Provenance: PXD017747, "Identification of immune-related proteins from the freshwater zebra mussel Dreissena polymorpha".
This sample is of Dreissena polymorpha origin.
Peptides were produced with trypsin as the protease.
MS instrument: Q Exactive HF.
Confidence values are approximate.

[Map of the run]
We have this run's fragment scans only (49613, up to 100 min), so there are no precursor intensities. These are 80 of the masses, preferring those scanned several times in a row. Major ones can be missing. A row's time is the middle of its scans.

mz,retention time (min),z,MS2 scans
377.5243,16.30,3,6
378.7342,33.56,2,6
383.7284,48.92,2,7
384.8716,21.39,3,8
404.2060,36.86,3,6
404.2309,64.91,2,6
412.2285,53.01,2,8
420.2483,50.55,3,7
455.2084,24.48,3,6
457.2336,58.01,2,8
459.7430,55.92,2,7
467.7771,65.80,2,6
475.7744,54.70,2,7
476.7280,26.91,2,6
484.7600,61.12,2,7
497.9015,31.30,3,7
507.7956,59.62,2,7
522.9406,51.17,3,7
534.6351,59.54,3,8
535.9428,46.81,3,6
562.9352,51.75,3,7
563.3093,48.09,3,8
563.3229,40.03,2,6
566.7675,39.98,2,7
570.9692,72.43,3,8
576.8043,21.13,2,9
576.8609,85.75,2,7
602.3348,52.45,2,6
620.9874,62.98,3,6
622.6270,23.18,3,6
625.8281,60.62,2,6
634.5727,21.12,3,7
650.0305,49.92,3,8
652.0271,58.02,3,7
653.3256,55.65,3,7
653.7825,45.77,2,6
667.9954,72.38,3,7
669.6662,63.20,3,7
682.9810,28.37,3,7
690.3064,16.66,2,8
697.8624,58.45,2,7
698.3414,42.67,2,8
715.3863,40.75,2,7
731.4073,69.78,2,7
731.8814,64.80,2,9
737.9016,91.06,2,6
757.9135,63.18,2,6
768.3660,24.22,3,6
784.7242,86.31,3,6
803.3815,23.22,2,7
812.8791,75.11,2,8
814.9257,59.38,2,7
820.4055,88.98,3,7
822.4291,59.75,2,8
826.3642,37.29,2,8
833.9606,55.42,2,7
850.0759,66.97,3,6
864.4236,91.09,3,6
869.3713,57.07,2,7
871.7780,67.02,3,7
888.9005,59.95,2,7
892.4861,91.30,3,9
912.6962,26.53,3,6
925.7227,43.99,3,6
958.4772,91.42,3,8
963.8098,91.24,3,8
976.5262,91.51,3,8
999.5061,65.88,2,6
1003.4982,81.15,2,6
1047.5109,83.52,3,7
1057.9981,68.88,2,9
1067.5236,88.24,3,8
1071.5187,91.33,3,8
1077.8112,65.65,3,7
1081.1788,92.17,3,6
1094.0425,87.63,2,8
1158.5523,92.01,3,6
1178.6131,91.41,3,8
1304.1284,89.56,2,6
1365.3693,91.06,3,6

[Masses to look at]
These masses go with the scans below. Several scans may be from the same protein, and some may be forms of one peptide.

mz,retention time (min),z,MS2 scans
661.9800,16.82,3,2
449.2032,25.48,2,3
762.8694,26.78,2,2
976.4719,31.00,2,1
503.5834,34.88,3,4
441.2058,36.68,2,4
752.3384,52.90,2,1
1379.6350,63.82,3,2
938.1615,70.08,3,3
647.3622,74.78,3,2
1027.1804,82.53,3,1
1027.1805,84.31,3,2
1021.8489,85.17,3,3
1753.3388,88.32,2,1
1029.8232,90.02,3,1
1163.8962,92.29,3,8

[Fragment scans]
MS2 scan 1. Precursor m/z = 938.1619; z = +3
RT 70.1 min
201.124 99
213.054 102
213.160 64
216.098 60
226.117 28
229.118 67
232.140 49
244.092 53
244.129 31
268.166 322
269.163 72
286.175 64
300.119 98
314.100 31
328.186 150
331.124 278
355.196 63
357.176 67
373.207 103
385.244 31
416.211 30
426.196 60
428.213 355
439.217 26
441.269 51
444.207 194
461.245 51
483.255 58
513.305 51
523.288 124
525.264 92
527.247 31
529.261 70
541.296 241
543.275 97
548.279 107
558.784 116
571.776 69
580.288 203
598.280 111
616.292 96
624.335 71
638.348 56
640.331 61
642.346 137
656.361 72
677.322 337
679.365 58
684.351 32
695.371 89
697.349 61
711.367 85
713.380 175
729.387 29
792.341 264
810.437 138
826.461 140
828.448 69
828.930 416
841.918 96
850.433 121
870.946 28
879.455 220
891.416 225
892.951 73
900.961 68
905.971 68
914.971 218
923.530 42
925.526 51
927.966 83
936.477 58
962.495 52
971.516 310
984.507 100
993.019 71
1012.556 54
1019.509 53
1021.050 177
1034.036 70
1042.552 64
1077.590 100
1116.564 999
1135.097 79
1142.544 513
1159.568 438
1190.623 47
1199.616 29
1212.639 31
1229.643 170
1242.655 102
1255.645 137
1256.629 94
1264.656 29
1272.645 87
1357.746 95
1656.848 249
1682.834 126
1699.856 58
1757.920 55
Interpreted peaks: none made
ID: no confident match

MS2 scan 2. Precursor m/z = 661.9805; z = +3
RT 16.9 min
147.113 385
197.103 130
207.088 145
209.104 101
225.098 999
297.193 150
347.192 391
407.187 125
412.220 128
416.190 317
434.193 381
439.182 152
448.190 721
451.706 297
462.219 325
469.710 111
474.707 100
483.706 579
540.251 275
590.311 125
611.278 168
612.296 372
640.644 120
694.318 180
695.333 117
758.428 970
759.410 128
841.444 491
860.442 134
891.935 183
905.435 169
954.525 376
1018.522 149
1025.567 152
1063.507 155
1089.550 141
Interpreted peaks:
y(1)+ 147.11
a(2)+ 197.10
b(2)-H2O+ 207.09
internal HA 209.10
b(2)+ 225.10
internal PAK 297.19
y(3)+ 347.19
internal PAKD 412.22
b(8)-H2O++ 439.18
b(8)++ 448.19
y(4)+ 462.22
b(9)-H2O++ 474.71
b(9)++ 483.71
y(5)+ 590.31
b(6)+ 611.28
internal PAKDAE 612.30
p-CH4SO+++ 640.64
b(7)-CH4SO+ 694.32
y(8)-CH4SO+ 841.44
y(8)+ 905.44
y(9)-CH4SO+ 954.53
y(9)+ 1018.52
y(10)-CH4SO+ 1025.57
y(10)+ 1089.55
ID: HSSVEAM(ox)HAIM(ox)PAKDAEK (firm, 99%)
Protein: Vitellogenin domain-containing protein (DPMN_192633, A0A9D4BFA6)

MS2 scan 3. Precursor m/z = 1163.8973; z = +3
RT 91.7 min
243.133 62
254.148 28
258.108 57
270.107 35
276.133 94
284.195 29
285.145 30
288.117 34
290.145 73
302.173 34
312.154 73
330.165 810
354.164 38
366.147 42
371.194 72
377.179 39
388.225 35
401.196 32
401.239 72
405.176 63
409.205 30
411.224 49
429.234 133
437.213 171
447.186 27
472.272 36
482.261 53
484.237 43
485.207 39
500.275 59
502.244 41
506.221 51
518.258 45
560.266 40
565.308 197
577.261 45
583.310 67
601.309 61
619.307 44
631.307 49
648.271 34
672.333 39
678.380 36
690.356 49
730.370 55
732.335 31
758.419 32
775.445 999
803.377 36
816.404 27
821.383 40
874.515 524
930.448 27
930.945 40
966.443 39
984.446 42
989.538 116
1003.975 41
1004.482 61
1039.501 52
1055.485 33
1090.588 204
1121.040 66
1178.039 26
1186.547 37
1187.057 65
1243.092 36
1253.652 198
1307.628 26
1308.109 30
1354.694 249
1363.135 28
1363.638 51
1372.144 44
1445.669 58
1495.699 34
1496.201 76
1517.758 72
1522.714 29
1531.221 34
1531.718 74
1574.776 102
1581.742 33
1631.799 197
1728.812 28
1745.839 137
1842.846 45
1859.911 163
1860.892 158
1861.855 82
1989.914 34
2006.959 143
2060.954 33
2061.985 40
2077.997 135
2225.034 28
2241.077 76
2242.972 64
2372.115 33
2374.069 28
Interpreted peaks:
internal EL 243.13
internal QE 258.11
internal FQ 276.13
internal LVA 284.20
y(2)+ 290.15
a(3)+ 302.17
b(3)-H2O+ 312.15
b(3)+ 330.17
internal MYA 366.15
internal QEL 371.19
internal TFQ 377.18
y(6)++ 388.23
a(4)+ 401.24
internal FQE 405.18
b(4)-H2O+ 411.22
b(4)+ 429.23
y(3)+ 437.21
a(5)+ 472.27
b(5)-H2O+ 482.26
b(5)+ 500.28
internal TFQE 506.22
internal FQEL 518.26
y(4)+ 565.31
b(6)-H2O+ 583.31
b(7)-H2O+ 730.37
y(6)-NH3+ 758.42
y(6)+ 775.45
y(14)++ 816.40
y(7)+ 874.52
y(16)++ 930.45
y(16)++ iso1 930.95
y(8)+ 989.54
y(17)++ 1003.98
y(17)++ iso1 1004.48
y(18)++ 1039.50
y(9)+ 1090.59
y(19)++ 1121.04
y(20)-NH3++ 1178.04
y(20)++ 1186.55
y(20)++ iso1 1187.06
y(21)++ 1243.09
y(10)+ 1253.65
y(22)++ 1307.63
y(11)+ 1354.69
y(23)-NH3++ 1363.14
y(23)-NH3++ iso1 1363.64
y(25)++ 1495.70
y(25)++ iso1 1496.20
y(12)+ 1517.76
y(26)-NH3++ 1522.71
y(26)++ 1531.22
y(26)++ iso1 1531.72
y(13)+ 1574.78
y(14)+ 1631.80
y(15)-NH3+ 1728.81
y(15)+ 1745.84
y(16)-NH3+ 1842.85
y(17)-NH3+ 1989.91
y(17)+ 2006.96
y(18)-NH3+ 2060.95
y(18)+ 2078.00
y(19)+ 2241.08
y(20)+ 2372.12
ID: SELVATFQELMYAFNNGGYTYTDVPIKFDR (firm, 99%)
Protein: Vitellogenin domain-containing protein (DPMN_192633, A0A9D4BFA6)

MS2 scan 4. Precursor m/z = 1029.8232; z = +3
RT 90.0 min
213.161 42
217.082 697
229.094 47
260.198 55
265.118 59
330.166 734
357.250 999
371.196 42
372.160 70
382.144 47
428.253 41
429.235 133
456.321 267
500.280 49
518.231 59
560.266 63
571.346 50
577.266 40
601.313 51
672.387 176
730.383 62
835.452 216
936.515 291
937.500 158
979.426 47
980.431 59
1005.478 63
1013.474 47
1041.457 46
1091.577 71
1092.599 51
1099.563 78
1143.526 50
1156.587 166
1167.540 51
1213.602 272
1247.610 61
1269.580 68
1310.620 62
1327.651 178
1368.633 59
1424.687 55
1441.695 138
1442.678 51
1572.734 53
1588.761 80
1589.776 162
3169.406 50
Compared with scan 3, the neutral mass is about 402.22 Da lighter. The peaks in common include scan 3's b(3)+, b(4)+ and b(5)+.
Interpreted peaks:
internal LV 213.16
b(2)+ 217.08
internal NN 229.09
y(2)+ 260.20
internal YT 265.12
b(3)+ 330.17
y(3)+ 357.25
internal M(ox)YA 382.14
b(4)+ 429.24
y(4)+ 456.32
b(5)+ 500.28
internal QELM(ox) 518.23
y(5)+ 571.35
b(6)+ 601.31
y(6)+ 672.39
b(7)-H2O+ 730.38
y(7)+ 835.45
y(8)+ 936.52
b(9)+ 1005.48
y(9)+ 1099.56
y(10)+ 1156.59
y(11)+ 1213.60
b(11)-H2O+ 1247.61
y(12)-NH3+ 1310.62
y(12)+ 1327.65
y(13)-NH3+ 1424.69
y(13)+ 1441.70
y(14)+ 1588.76
ID: SELVATFQELM(ox)YAFNNGGYTYTDVPIK (firm, 99%)
Protein: Vitellogenin domain-containing protein (DPMN_192633, A0A9D4BFA6)

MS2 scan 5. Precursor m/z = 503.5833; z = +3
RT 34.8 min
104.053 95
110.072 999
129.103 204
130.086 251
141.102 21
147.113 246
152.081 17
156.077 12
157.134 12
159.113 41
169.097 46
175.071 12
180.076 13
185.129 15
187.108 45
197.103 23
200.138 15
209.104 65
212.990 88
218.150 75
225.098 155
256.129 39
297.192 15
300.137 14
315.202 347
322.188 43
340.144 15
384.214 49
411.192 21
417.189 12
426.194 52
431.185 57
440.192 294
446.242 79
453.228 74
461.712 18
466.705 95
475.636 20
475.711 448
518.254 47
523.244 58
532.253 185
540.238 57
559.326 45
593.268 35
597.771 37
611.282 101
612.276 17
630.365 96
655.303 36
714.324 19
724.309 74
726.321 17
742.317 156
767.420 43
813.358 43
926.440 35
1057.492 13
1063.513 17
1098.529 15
Compared with scan 2, the neutral mass is about 475.19 Da lighter. Shared peaks include scan 2's b(2)+, b(6)+ and y(1)+.
Interpreted peaks:
imm(M) 104.05
imm(H) 110.07
y(1)-H2O+ 129.10
y(1)-NH3+ 130.09
internal PA-CO 141.10
y(1)+ 147.11
internal AI-CO 157.13
internal SV-CO 159.11
internal PA 169.10
internal SS 175.07
internal AI 185.13
internal SV 187.11
a(2)+ 197.10
y(2)-H2O+ 200.14
internal HA 209.10
y(2)+ 218.15
b(2)+ 225.10
y(3)-H2O+ 297.19
internal MPA 300.14
y(3)+ 315.20
internal HAI 322.19
internal AMH 340.14
y(7)++ 384.21
b(8)-H2O++ 431.19
b(8)++ 440.19
y(4)+ 446.24
internal MHAI 453.23
b(9)-H2O++ 466.71
b(9)++ 475.71
b(10)-H2O++ 523.24
b(10)++ 532.25
b(5)+ 540.24
y(5)+ 559.33
b(6)-H2O+ 593.27
b(11)++ 597.77
b(6)+ 611.28
y(6)+ 630.37
a(7)+ 714.32
b(7)-H2O+ 724.31
b(7)+ 742.32
y(7)+ 767.42
ID: HSSVEAMHAIMPAK (firm, 99%)
Protein: Vitellogenin domain-containing protein (DPMN_192633, A0A9D4BFA6)

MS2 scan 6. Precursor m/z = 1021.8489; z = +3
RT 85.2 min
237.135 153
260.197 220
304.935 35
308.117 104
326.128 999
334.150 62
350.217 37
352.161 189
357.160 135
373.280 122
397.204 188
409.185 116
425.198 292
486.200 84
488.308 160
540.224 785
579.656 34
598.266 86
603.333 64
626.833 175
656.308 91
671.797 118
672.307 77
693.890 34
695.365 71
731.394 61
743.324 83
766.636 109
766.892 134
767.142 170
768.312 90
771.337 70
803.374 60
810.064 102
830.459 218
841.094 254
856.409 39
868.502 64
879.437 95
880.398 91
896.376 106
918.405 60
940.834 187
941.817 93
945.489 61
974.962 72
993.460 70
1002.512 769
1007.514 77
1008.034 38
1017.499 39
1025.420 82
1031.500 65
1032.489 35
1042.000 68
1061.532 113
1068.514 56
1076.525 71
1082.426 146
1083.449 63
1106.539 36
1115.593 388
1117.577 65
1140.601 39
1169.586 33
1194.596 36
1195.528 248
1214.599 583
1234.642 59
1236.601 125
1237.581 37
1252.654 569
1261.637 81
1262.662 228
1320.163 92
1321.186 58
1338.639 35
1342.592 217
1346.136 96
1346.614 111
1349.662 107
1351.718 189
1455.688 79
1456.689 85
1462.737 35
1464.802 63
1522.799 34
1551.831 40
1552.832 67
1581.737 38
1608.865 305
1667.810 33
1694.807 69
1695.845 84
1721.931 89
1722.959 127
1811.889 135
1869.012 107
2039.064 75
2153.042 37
Interpreted peaks:
internal HV 237.14
y(2)+ 260.20
b(3)-H2O+ 308.12
b(3)+ 326.13
internal LVH 350.22
internal HVD 352.16
internal PMQ 357.16
y(3)+ 373.28
a(4)+ 397.20
internal GHVD 409.19
b(4)+ 425.20
internal PMQE 486.20
y(4)+ 488.31
b(5)+ 540.22
b(11)++ 598.27
y(5)+ 603.33
y(11)++ 626.83
internal PMQEGL 656.31
b(12)++ 671.80
y(6)+ 731.39
b(7)+ 768.31
y(7)+ 830.46
b(8)+ 896.38
y(8)+ 945.49
b(18)++ 974.96
y(9)+ 1002.51
b(9)+ 1025.42
b(19)++ 1031.50
b(10)+ 1082.43
y(10)+ 1115.59
b(11)+ 1195.53
y(11)-H2O+ 1234.64
y(11)+ 1252.65
y(23)++ 1262.66
y(24)++ 1320.16
b(12)+ 1342.59
b(25)++ 1346.14
y(12)+ 1351.72
b(13)+ 1455.69
b(13)+ iso1 1456.69
y(13)+ 1464.80
y(14)+ 1551.83
y(14)+ iso1 1552.83
b(15)-H2O+ 1581.74
y(15)+ 1608.87
b(16)-H2O+ 1694.81
y(16)+ 1721.93
b(17)+ 1811.89
y(17)+ 1869.01
ID: MGHVDPMQEGLFIGSLVHIGDVQDDILK (firm, 99%)
Protein: Vitellogenin domain-containing protein (DPMN_192633, A0A9D4BFA6)

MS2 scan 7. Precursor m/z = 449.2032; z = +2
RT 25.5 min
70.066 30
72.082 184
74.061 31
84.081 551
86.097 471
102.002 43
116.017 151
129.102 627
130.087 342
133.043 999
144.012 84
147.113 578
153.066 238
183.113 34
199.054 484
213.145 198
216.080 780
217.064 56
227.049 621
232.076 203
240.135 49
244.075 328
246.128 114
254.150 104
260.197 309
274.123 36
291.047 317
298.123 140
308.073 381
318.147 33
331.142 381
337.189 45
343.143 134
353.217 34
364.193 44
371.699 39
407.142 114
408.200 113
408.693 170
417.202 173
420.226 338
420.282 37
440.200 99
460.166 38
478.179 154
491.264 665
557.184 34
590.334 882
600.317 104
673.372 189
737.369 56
Interpreted peaks:
imm(V) 72.08
imm(K-NH3) 84.08
imm(L/I) 86.10
y(1)-H2O+ 129.10
y(1)-NH3+ 130.09
a(1)+ 133.04
y(1)+ 147.11
internal AC(cam) 232.08
b(2)-CH4SO+ 244.08
internal C(cam)L-CO 246.13
y(2)+ 260.20
internal C(cam)L 274.12
b(2)+ 308.07
internal M(ox)VA 318.15
internal VAC(cam) 331.14
b(3)-CH4SO+ 343.14
b(3)+ 407.14
p-CH4SO++ 417.20
y(3)+ 420.23
p-H2O++ 440.20
b(4)-H2O+ 460.17
b(4)+ 478.18
y(4)+ 491.26
y(5)+ 590.33
y(6)-CH4SO+ 673.37
y(6)+ 737.37
ID: C(cam)M(ox)VAC(cam)LK (firm, 99%)
Protein: Vitellogenin domain-containing protein (DPMN_192633, A0A9D4BFA6)

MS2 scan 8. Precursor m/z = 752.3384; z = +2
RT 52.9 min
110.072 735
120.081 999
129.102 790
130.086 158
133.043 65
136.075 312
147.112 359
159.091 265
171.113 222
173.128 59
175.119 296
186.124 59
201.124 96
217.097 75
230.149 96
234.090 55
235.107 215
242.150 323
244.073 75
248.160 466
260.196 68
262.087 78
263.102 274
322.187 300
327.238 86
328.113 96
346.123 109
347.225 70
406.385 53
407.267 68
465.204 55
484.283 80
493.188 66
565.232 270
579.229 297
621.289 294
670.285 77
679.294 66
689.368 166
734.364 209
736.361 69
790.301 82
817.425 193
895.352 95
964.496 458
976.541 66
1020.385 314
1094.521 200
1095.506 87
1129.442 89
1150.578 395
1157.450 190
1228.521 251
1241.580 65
Interpreted peaks:
imm(H) 110.07
imm(F) 120.08
y(1)-H2O+ 129.10
y(1)-NH3+ 130.09
y(1)+ 147.11
internal VT-CO 173.13
internal VT 201.12
y(2)-H2O+ 230.15
a(2)+ 235.11
y(2)+ 248.16
b(2)+ 263.10
y(3)+ 347.23
y(4)+ 484.28
b(10)++ 579.23
y(11)++ 621.29
b(12)-H2O++ 670.29
b(12)++ 679.29
y(6)+ 736.36
b(9)+ 1020.39
y(10)+ 1094.52
b(10)+ 1157.45
y(11)+ 1241.58
ID: FDFGSVDTEHVTK, carrying a sodium ion in place of a proton (+21.982 Da) at an undetermined site (good, 90%)
Protein: Vitellogenin domain-containing protein (DPMN_192633, A0A9D4BFA6)

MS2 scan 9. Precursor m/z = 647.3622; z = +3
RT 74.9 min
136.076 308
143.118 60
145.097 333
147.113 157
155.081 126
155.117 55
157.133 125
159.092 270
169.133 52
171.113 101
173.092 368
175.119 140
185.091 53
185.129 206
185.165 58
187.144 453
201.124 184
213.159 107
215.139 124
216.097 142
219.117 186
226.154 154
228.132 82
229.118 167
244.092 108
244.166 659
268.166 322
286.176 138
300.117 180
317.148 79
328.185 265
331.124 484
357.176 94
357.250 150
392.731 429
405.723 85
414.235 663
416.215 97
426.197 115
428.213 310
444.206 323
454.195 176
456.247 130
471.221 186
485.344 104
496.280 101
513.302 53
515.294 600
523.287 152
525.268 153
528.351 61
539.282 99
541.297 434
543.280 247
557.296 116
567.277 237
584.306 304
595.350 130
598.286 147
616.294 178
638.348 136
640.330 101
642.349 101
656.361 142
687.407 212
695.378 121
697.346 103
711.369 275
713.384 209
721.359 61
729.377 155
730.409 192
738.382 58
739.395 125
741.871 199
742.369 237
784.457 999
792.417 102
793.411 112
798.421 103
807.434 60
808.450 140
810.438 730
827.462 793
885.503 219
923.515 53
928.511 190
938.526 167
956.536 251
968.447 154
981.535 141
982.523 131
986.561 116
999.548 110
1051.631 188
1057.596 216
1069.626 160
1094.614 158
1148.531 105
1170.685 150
Interpreted peaks:
a(2)+ 145.10
y(1)+ 147.11
b(2)-H2O+ 155.08
b(2)+ 173.09
y(2)-H2O+ 226.15
y(2)+ 244.17
b(3)-H2O+ 268.17
b(3)+ 286.18
internal PSD 300.12
internal DLV 328.19
internal SQD 331.12
internal QDL 357.18
y(3)+ 357.25
y(7)-NH3++ 405.72
y(7)++ 414.24
internal ISQD 444.21
y(8)-NH3++ 456.25
internal PSDK(carb) 471.22
y(4)+ 528.35
internal PSDK(carb)L 584.31
b(6)-H2O+ 598.29
b(6)+ 616.29
b(7)-H2O+ 711.37
y(6)-NH3+ 713.38
b(7)+ 729.38
y(6)+ 730.41
b(15)++ 792.42
b(8)-H2O+ 810.44
y(7)+ 827.46
b(9)-H2O+ 923.52
y(8)+ 928.51
y(9)-H2O+ 981.54
y(9)-NH3+ 982.52
y(9)+ 999.55
y(10)-H2O+ 1094.61
ID: ATISQDLVLATPSDK(carb)LPK (good, 90%)
Protein: Vitellogenin domain-containing protein (DPMN_192633, A0A9D4BFA6)

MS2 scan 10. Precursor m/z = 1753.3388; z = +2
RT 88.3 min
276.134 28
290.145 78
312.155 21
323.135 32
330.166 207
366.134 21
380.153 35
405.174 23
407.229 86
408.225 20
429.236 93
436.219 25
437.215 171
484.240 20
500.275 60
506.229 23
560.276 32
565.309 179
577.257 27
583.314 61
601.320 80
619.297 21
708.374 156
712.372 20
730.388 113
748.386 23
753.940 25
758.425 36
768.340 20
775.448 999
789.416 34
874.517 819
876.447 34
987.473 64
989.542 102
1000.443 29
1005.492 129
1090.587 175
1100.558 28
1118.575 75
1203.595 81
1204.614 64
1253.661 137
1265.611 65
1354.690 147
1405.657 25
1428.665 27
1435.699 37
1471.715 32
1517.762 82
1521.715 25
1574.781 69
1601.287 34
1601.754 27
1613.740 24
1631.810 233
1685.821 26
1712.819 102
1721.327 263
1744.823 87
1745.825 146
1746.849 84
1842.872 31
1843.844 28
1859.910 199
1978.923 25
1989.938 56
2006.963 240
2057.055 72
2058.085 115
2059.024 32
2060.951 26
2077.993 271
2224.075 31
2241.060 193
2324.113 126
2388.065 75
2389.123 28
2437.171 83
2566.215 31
Against scan 3, the neutral mass is about 15.99 Da heavier. Recurring here: scan 3's y(10)+, y(11)+, y(12)+, y(13)+, y(14)+, y(17)+, y(18)+ and y(19)+.
Interpreted peaks:
internal FQ 276.13
y(2)+ 290.15
b(3)-H2O+ 312.16
b(3)+ 330.17
internal FQE 405.17
b(4)+ 429.24
y(3)+ 437.22
b(5)+ 500.28
y(4)+ 565.31
b(6)-H2O+ 583.31
b(6)+ 601.32
b(7)+ 748.39
y(6)-NH3+ 758.43
y(6)+ 775.45
y(7)+ 874.52
b(8)+ 876.45
b(9)-H2O+ 987.47
y(8)+ 989.54
b(9)+ 1005.49
y(9)+ 1090.59
b(10)-H2O+ 1100.56
b(10)+ 1118.58
y(10)+ 1253.66
b(11)+ 1265.61
y(11)+ 1354.69
b(12)+ 1428.67
y(12)+ 1517.76
y(13)+ 1574.78
y(14)+ 1631.81
p-CH4SO++ 1721.33
p-NH3++ 1744.82
y(16)-NH3+ 1842.87
y(16)+ 1859.91
y(17)-NH3+ 1989.94
y(17)+ 2006.96
y(18)-NH3+ 2060.95
y(18)+ 2077.99
y(19)+ 2241.06
y(20)-CH4SO+ 2324.11
y(21)-CH4SO+ 2437.17
y(22)-CH4SO+ 2566.22
ID: SELVATFQELM(ox)YAFNNGGYTYTDVPIKFDR (firm, 99%)
Protein: Vitellogenin domain-containing protein (DPMN_192633, A0A9D4BFA6)

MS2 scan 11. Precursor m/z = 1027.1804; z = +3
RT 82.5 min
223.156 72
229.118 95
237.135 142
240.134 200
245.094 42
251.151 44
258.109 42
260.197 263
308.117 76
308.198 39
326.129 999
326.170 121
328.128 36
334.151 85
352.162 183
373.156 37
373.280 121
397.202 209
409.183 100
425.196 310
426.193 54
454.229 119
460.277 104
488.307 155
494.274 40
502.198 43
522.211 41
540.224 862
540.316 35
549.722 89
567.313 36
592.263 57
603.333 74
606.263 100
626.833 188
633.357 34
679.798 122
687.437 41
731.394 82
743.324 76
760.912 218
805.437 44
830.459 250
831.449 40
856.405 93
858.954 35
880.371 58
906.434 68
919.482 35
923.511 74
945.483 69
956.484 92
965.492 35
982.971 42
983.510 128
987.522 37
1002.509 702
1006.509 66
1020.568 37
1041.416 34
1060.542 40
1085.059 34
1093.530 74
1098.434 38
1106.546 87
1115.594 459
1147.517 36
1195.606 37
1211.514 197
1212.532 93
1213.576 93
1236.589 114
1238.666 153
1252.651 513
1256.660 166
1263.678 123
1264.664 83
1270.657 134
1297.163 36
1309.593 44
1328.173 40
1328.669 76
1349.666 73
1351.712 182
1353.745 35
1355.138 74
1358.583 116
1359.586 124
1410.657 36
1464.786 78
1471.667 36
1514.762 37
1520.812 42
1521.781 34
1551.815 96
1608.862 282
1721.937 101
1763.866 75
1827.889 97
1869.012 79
Relative to scan 6, the neutral mass is about 15.99 Da heavier. Recurring here: that scan's y(11)+, y(11)++, y(12)+, y(13)+, y(14)+, y(15)+, y(16)+ and y(17)+. Moved by the same mass, divided by the ion's charge: that scan's b(9)+ to 1041.42, b(10)+ to 1098.43, b(11)+ to 1211.51, b(11)++ to 606.26, b(12)+ to 1358.58.
Interpreted peaks:
internal HI-CO 223.16
internal DI 229.12
internal HV 237.14
internal PM(ox) 245.09
internal HI 251.15
internal QE 258.11
y(2)+ 260.20
b(3)-H2O+ 308.12
b(3)+ 326.13
internal HVD 352.16
internal PM(ox)Q 373.16
y(3)+ 373.28
a(4)+ 397.20
internal GHVD 409.18
b(4)+ 425.20
y(4)+ 488.31
internal PM(ox)QE 502.20
b(5)-H2O+ 522.21
b(5)+ 540.22
b(10)++ 549.72
y(5)+ 603.33
b(11)++ 606.26
y(11)++ 626.83
b(12)++ 679.80
y(6)+ 731.39
y(7)+ 830.46
b(16)-NH3++ 856.41
y(8)+ 945.48
b(18)++ 982.97
y(9)+ 1002.51
b(9)+ 1041.42
b(10)+ 1098.43
y(10)+ 1115.59
b(11)-CH4SO+ 1147.52
b(11)+ 1211.51
y(11)+ 1252.65
y(23)++ 1270.66
y(24)++ 1328.17
y(24)++ iso1 1328.67
y(12)+ 1351.71
b(12)+ 1358.58
b(12)+ iso1 1359.59
b(26)++ 1410.66
y(13)+ 1464.79
b(13)+ 1471.67
y(14)+ 1551.82
y(15)+ 1608.86
y(16)+ 1721.94
b(17)-CH4SO+ 1763.87
b(17)+ 1827.89
y(17)+ 1869.01
ID: MGHVDPM(ox)QEGLFIGSLVHIGDVQDDILK (firm, 99%)
Protein: Vitellogenin domain-containing protein (DPMN_192633, A0A9D4BFA6)

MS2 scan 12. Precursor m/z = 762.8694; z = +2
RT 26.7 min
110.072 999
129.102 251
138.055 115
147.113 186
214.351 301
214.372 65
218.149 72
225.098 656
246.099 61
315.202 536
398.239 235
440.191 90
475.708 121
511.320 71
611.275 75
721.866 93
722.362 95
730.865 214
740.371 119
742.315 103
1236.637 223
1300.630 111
Against scan 5, this peptide measures about 16.00 Da heavier. Shared peaks include that scan's b(2)+, b(6)+, b(7)+, b(8)++, b(9)++, y(1)+, y(2)+ and y(3)+.
Interpreted peaks:
imm(H) 110.07
y(1)-H2O+ 129.10
y(1)+ 147.11
y(2)+ 218.15
b(2)+ 225.10
y(3)+ 315.20
y(4)-CH4SO+ 398.24
b(8)++ 440.19
b(9)++ 475.71
y(5)-CH4SO+ 511.32
b(6)+ 611.28
p-CH4SO++ 730.87
b(7)+ 742.32
y(12)-CH4SO+ 1236.64
y(12)+ 1300.63
ID: HSSVEAMHAIM(ox)PAK (firm, 98%)
Protein: Vitellogenin domain-containing protein (DPMN_192633, A0A9D4BFA6)

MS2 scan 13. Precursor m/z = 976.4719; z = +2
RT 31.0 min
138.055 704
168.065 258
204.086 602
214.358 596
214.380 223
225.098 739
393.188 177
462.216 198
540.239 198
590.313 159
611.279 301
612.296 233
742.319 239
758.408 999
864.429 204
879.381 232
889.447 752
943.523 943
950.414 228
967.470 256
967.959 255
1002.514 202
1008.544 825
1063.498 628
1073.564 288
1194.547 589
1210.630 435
Relative to scan 2, this peptide measures about 31.99 Da lighter. The peaks in common include scan 2's b(2)+, b(6)+, y(4)+ and y(5)+.
Interpreted peaks:
b(2)+ 225.10
b(4)-H2O+ 393.19
y(4)+ 462.22
b(5)+ 540.24
y(5)+ 590.31
b(6)+ 611.28
internal PAKDAE 612.30
b(7)+ 742.32
y(7)+ 758.41
y(16)++ 864.43
b(8)+ 879.38
y(8)+ 889.45
b(9)+ 950.41
p-H2O++ 967.47
p-NH3++ 967.96
y(9)+ 1002.51
b(10)+ 1063.50
y(10)+ 1073.56
b(11)+ 1194.55
y(11)+ 1210.63
ID: HSSVEAMHAIMPAKDAEK (firm, 99%)
Protein: Vitellogenin domain-containing protein (DPMN_192633, A0A9D4BFA6)

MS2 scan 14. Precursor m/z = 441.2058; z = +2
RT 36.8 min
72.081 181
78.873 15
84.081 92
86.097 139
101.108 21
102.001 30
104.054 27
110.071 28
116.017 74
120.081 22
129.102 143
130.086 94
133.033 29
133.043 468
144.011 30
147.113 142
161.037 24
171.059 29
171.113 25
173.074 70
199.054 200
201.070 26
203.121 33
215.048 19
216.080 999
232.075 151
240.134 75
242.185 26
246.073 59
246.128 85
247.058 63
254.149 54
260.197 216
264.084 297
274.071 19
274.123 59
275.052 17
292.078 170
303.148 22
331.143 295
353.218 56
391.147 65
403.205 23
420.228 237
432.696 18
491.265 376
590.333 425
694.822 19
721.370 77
Compared with scan 7, the neutral mass is about 15.99 Da lighter. The peaks in common include scan 7's y(1)+, y(2)+, y(3)+, y(4)+ and y(5)+. Moved by the same mass: that scan's b(2)+ to 292.08, b(3)+ to 391.15, y(6)+ to 721.37.
Interpreted peaks:
imm(V) 72.08
imm(K-NH3) 84.08
imm(L/I) 86.10
imm(K) 101.11
imm(M) 104.05
y(1)-H2O+ 129.10
y(1)-NH3+ 130.09
a(1)+ 133.04
y(1)+ 147.11
internal VA 171.11
internal AC(cam) 232.08
y(2)-H2O+ 242.19
internal C(cam)L-CO 246.13
y(2)+ 260.20
a(2)+ 264.08
b(2)-H2O+ 274.07
internal C(cam)L 274.12
b(2)+ 292.08
internal VAC(cam) 331.14
b(3)+ 391.15
y(3)-NH3+ 403.21
y(3)+ 420.23
p-NH3++ 432.70
y(4)+ 491.27
y(5)+ 590.33
y(6)+ 721.37
ID: C(cam)MVAC(cam)LK (firm, 99%)
Protein: Vitellogenin domain-containing protein (DPMN_192633, A0A9D4BFA6)

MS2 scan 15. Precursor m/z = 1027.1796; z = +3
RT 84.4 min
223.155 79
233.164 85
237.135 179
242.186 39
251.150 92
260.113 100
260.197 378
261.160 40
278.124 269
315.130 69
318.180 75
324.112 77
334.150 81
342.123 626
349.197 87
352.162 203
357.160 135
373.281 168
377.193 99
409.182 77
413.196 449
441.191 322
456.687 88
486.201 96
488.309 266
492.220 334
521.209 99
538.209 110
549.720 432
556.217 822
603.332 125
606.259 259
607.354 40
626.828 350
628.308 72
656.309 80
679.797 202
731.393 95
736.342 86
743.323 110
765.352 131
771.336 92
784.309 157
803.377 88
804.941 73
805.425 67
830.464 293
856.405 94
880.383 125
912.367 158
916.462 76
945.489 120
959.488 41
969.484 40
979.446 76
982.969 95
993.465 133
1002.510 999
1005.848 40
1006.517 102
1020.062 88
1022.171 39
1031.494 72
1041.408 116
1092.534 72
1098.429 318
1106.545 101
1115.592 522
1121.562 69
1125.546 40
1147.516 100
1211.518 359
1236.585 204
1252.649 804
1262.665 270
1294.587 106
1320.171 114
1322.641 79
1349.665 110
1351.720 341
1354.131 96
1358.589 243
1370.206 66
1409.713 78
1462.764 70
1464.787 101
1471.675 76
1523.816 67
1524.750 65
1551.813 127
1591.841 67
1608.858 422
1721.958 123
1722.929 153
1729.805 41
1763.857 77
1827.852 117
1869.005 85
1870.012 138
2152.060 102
The same precursor as scan 11, but 2 min later. A modification may sit on another residue here, which would move the fragments between the two sites. Shared peaks include scan 11's y(10)+, y(11)+, y(11)++, y(12)+, y(13)+, y(15)+, y(16)+ and y(17)+.
Interpreted peaks:
internal HI-CO 223.16
internal LF-CO 233.16
internal HV 237.14
y(2)-H2O+ 242.19
internal HI 251.15
y(2)+ 260.20
internal LF 261.16
b(3)-CH4SO+ 278.12
internal QEG 315.13
internal GLF 318.18
b(3)-H2O+ 324.11
b(3)+ 342.12
internal HVD 352.16
internal PMQ 357.16
y(3)+ 373.28
b(4)-CH4SO+ 377.19
internal GHVD 409.18
a(4)+ 413.20
b(4)+ 441.19
b(8)++ 456.69
internal PMQE 486.20
y(4)+ 488.31
b(5)-CH4SO+ 492.22
b(9)++ 521.21
b(5)-H2O+ 538.21
b(10)++ 549.72
b(5)+ 556.22
y(5)+ 603.33
b(11)++ 606.26
y(11)++ 626.83
internal PMQEGL 656.31
b(12)++ 679.80
y(6)+ 731.39
b(13)++ 736.34
b(7)+ 784.31
y(15)++ 804.94
y(7)+ 830.46
b(16)-NH3++ 856.41
b(8)+ 912.37
y(8)+ 945.49
b(18)++ 982.97
y(9)+ 1002.51
p-CH4SO+++ 1005.85
y(19)++ 1020.06
b(9)+ 1041.41
b(10)+ 1098.43
y(10)+ 1115.59
b(21)++ 1125.55
b(11)-CH4SO+ 1147.52
b(11)+ 1211.52
y(11)+ 1252.65
y(23)++ 1262.67
b(12)-CH4SO+ 1294.59
y(24)++ 1320.17
y(12)+ 1351.72
b(25)++ 1354.13
b(12)+ 1358.59
y(13)+ 1464.79
b(13)+ 1471.68
y(15)-NH3+ 1591.84
y(15)+ 1608.86
y(16)+ 1721.96
y(17)+ 1869.01
y(17)+ iso1 1870.01
ID: M(ox)GHVDPMQEGLFIGSLVHIGDVQDDILK (firm, 99%)
Protein: Vitellogenin domain-containing protein (DPMN_192633, A0A9D4BFA6)

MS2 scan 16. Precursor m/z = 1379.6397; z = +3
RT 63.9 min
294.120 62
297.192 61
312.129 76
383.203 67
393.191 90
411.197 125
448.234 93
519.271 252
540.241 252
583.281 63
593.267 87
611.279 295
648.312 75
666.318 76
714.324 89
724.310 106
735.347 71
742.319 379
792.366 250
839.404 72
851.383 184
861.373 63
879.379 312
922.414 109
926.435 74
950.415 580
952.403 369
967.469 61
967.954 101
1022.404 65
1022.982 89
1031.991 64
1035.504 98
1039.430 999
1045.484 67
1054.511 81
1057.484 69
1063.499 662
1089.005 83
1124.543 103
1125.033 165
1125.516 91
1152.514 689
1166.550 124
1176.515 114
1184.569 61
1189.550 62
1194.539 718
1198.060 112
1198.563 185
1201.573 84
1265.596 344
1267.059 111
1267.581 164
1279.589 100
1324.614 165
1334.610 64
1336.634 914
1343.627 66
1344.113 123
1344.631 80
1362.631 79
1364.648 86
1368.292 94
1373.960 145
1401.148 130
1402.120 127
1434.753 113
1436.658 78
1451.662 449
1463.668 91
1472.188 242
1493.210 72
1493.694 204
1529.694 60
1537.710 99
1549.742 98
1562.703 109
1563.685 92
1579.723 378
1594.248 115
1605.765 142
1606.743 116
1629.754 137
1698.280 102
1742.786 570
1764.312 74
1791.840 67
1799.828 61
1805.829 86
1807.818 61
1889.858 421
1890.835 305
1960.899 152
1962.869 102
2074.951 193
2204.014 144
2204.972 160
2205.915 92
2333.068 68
Compared with scan 13, the neutral mass is about 2184.97 Da heavier. Shared peaks include that scan's b(5)+, b(6)+, b(7)+, b(8)+, b(9)+, b(10)+ and b(11)+.
Interpreted peaks:
b(3)-H2O+ 294.12
internal PAK 297.19
b(3)+ 312.13
a(4)+ 383.20
b(4)-H2O+ 393.19
b(4)+ 411.20
y(3)+ 448.23
y(4)+ 519.27
b(5)+ 540.24
a(6)+ 583.28
b(6)-H2O+ 593.27
b(6)+ 611.28
y(5)+ 648.31
a(7)+ 714.32
b(7)-H2O+ 724.31
y(6)+ 735.35
b(7)+ 742.32
y(7)+ 792.37
a(8)+ 851.38
b(8)-H2O+ 861.37
b(8)+ 879.38
b(9)+ 950.42
y(8)+ 952.40
b(18)++ 967.47
y(9)-NH3+ 1022.40
b(19)-H2O++ 1022.98
b(19)++ 1031.99
a(10)+ 1035.50
y(9)+ 1039.43
b(10)-H2O+ 1045.48
b(10)+ 1063.50
b(20)++ 1089.01
b(21)++ 1124.54
y(10)+ 1152.51
y(20)++ 1166.55
b(22)-NH3++ 1189.55
b(11)+ 1194.54
b(22)++ 1198.06
b(22)++ iso1 1198.56
y(11)+ 1265.60
b(23)++ 1279.59
b(24)-H2O++ 1334.61
y(12)+ 1336.63
b(24)++ 1343.63
b(13)-H2O+ 1344.63
b(13)+ 1362.63
p-NH3+++ 1373.96
b(25)++ 1401.15
b(26)++ 1436.66
y(13)+ 1451.66
y(26)-NH3++ 1463.67
y(26)++ 1472.19
b(27)++ 1493.21
y(27)++ 1537.71
b(28)++ 1549.74
y(14)-NH3+ 1562.70
y(14)+ 1579.72
y(28)++ 1594.25
b(15)+ 1605.77
y(29)++ 1629.75
y(30)++ 1698.28
y(15)+ 1742.79
b(17)+ 1805.83
y(16)+ 1889.86
y(17)+ 1960.90
y(18)+ 2074.95
ID: HSSVEAMHAIMPAKDAEKENAFYQDALLSC(cam)GSEAC(cam)LR (firm, 99%)
Protein: Vitellogenin domain-containing protein (DPMN_192633, A0A9D4BFA6)

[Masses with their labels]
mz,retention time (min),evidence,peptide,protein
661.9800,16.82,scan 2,HSSVEAM(ox)HAIM(ox)PAKDAEK,Vitellogenin domain-containing protein (A0A9D4BFA6)
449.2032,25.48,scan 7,C(cam)M(ox)VAC(cam)LK,Vitellogenin domain-containing protein (A0A9D4BFA6)
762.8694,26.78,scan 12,HSSVEAMHAIM(ox)PAK,Vitellogenin domain-containing protein (A0A9D4BFA6)
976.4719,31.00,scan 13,HSSVEAMHAIMPAKDAEK,Vitellogenin domain-containing protein (A0A9D4BFA6)
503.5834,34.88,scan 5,HSSVEAMHAIMPAK,Vitellogenin domain-containing protein (A0A9D4BFA6)
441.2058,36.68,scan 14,C(cam)MVAC(cam)LK,Vitellogenin domain-containing protein (A0A9D4BFA6)
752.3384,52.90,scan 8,FDFGSVDTEHVTK + a sodium ion in place of a proton (+21.982 Da) (site open),Vitellogenin domain-containing protein (A0A9D4BFA6)
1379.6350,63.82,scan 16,HSSVEAMHAIMPAKDAEKENAFYQDALLSC(cam)GSEAC(cam)LR,Vitellogenin domain-containing protein (A0A9D4BFA6)
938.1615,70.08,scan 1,unknown,-
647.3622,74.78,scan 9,ATISQDLVLATPSDK(carb)LPK,Vitellogenin domain-containing protein (A0A9D4BFA6)
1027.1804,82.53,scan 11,MGHVDPM(ox)QEGLFIGSLVHIGDVQDDILK,Vitellogenin domain-containing protein (A0A9D4BFA6)
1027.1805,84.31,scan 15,M(ox)GHVDPMQEGLFIGSLVHIGDVQDDILK,Vitellogenin domain-containing protein (A0A9D4BFA6)
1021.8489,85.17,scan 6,MGHVDPMQEGLFIGSLVHIGDVQDDILK,Vitellogenin domain-containing protein (A0A9D4BFA6)
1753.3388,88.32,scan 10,SELVATFQELM(ox)YAFNNGGYTYTDVPIKFDR,Vitellogenin domain-containing protein (A0A9D4BFA6)
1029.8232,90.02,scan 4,SELVATFQELM(ox)YAFNNGGYTYTDVPIK,Vitellogenin domain-containing protein (A0A9D4BFA6)
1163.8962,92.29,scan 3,SELVATFQELMYAFNNGGYTYTDVPIKFDR,Vitellogenin domain-containing protein (A0A9D4BFA6)

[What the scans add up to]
- Scans 2, 3, 4, 5, 6, 7, 8, 9, 10, 11, 12, 13, 14, 15 and 16: 9 peptides of Vitellogenin domain-containing protein (DPMN_192633, A0A9D4BFA6). These scans cover residues 291-308, 323-365 and 372-443 of its 1555 residues.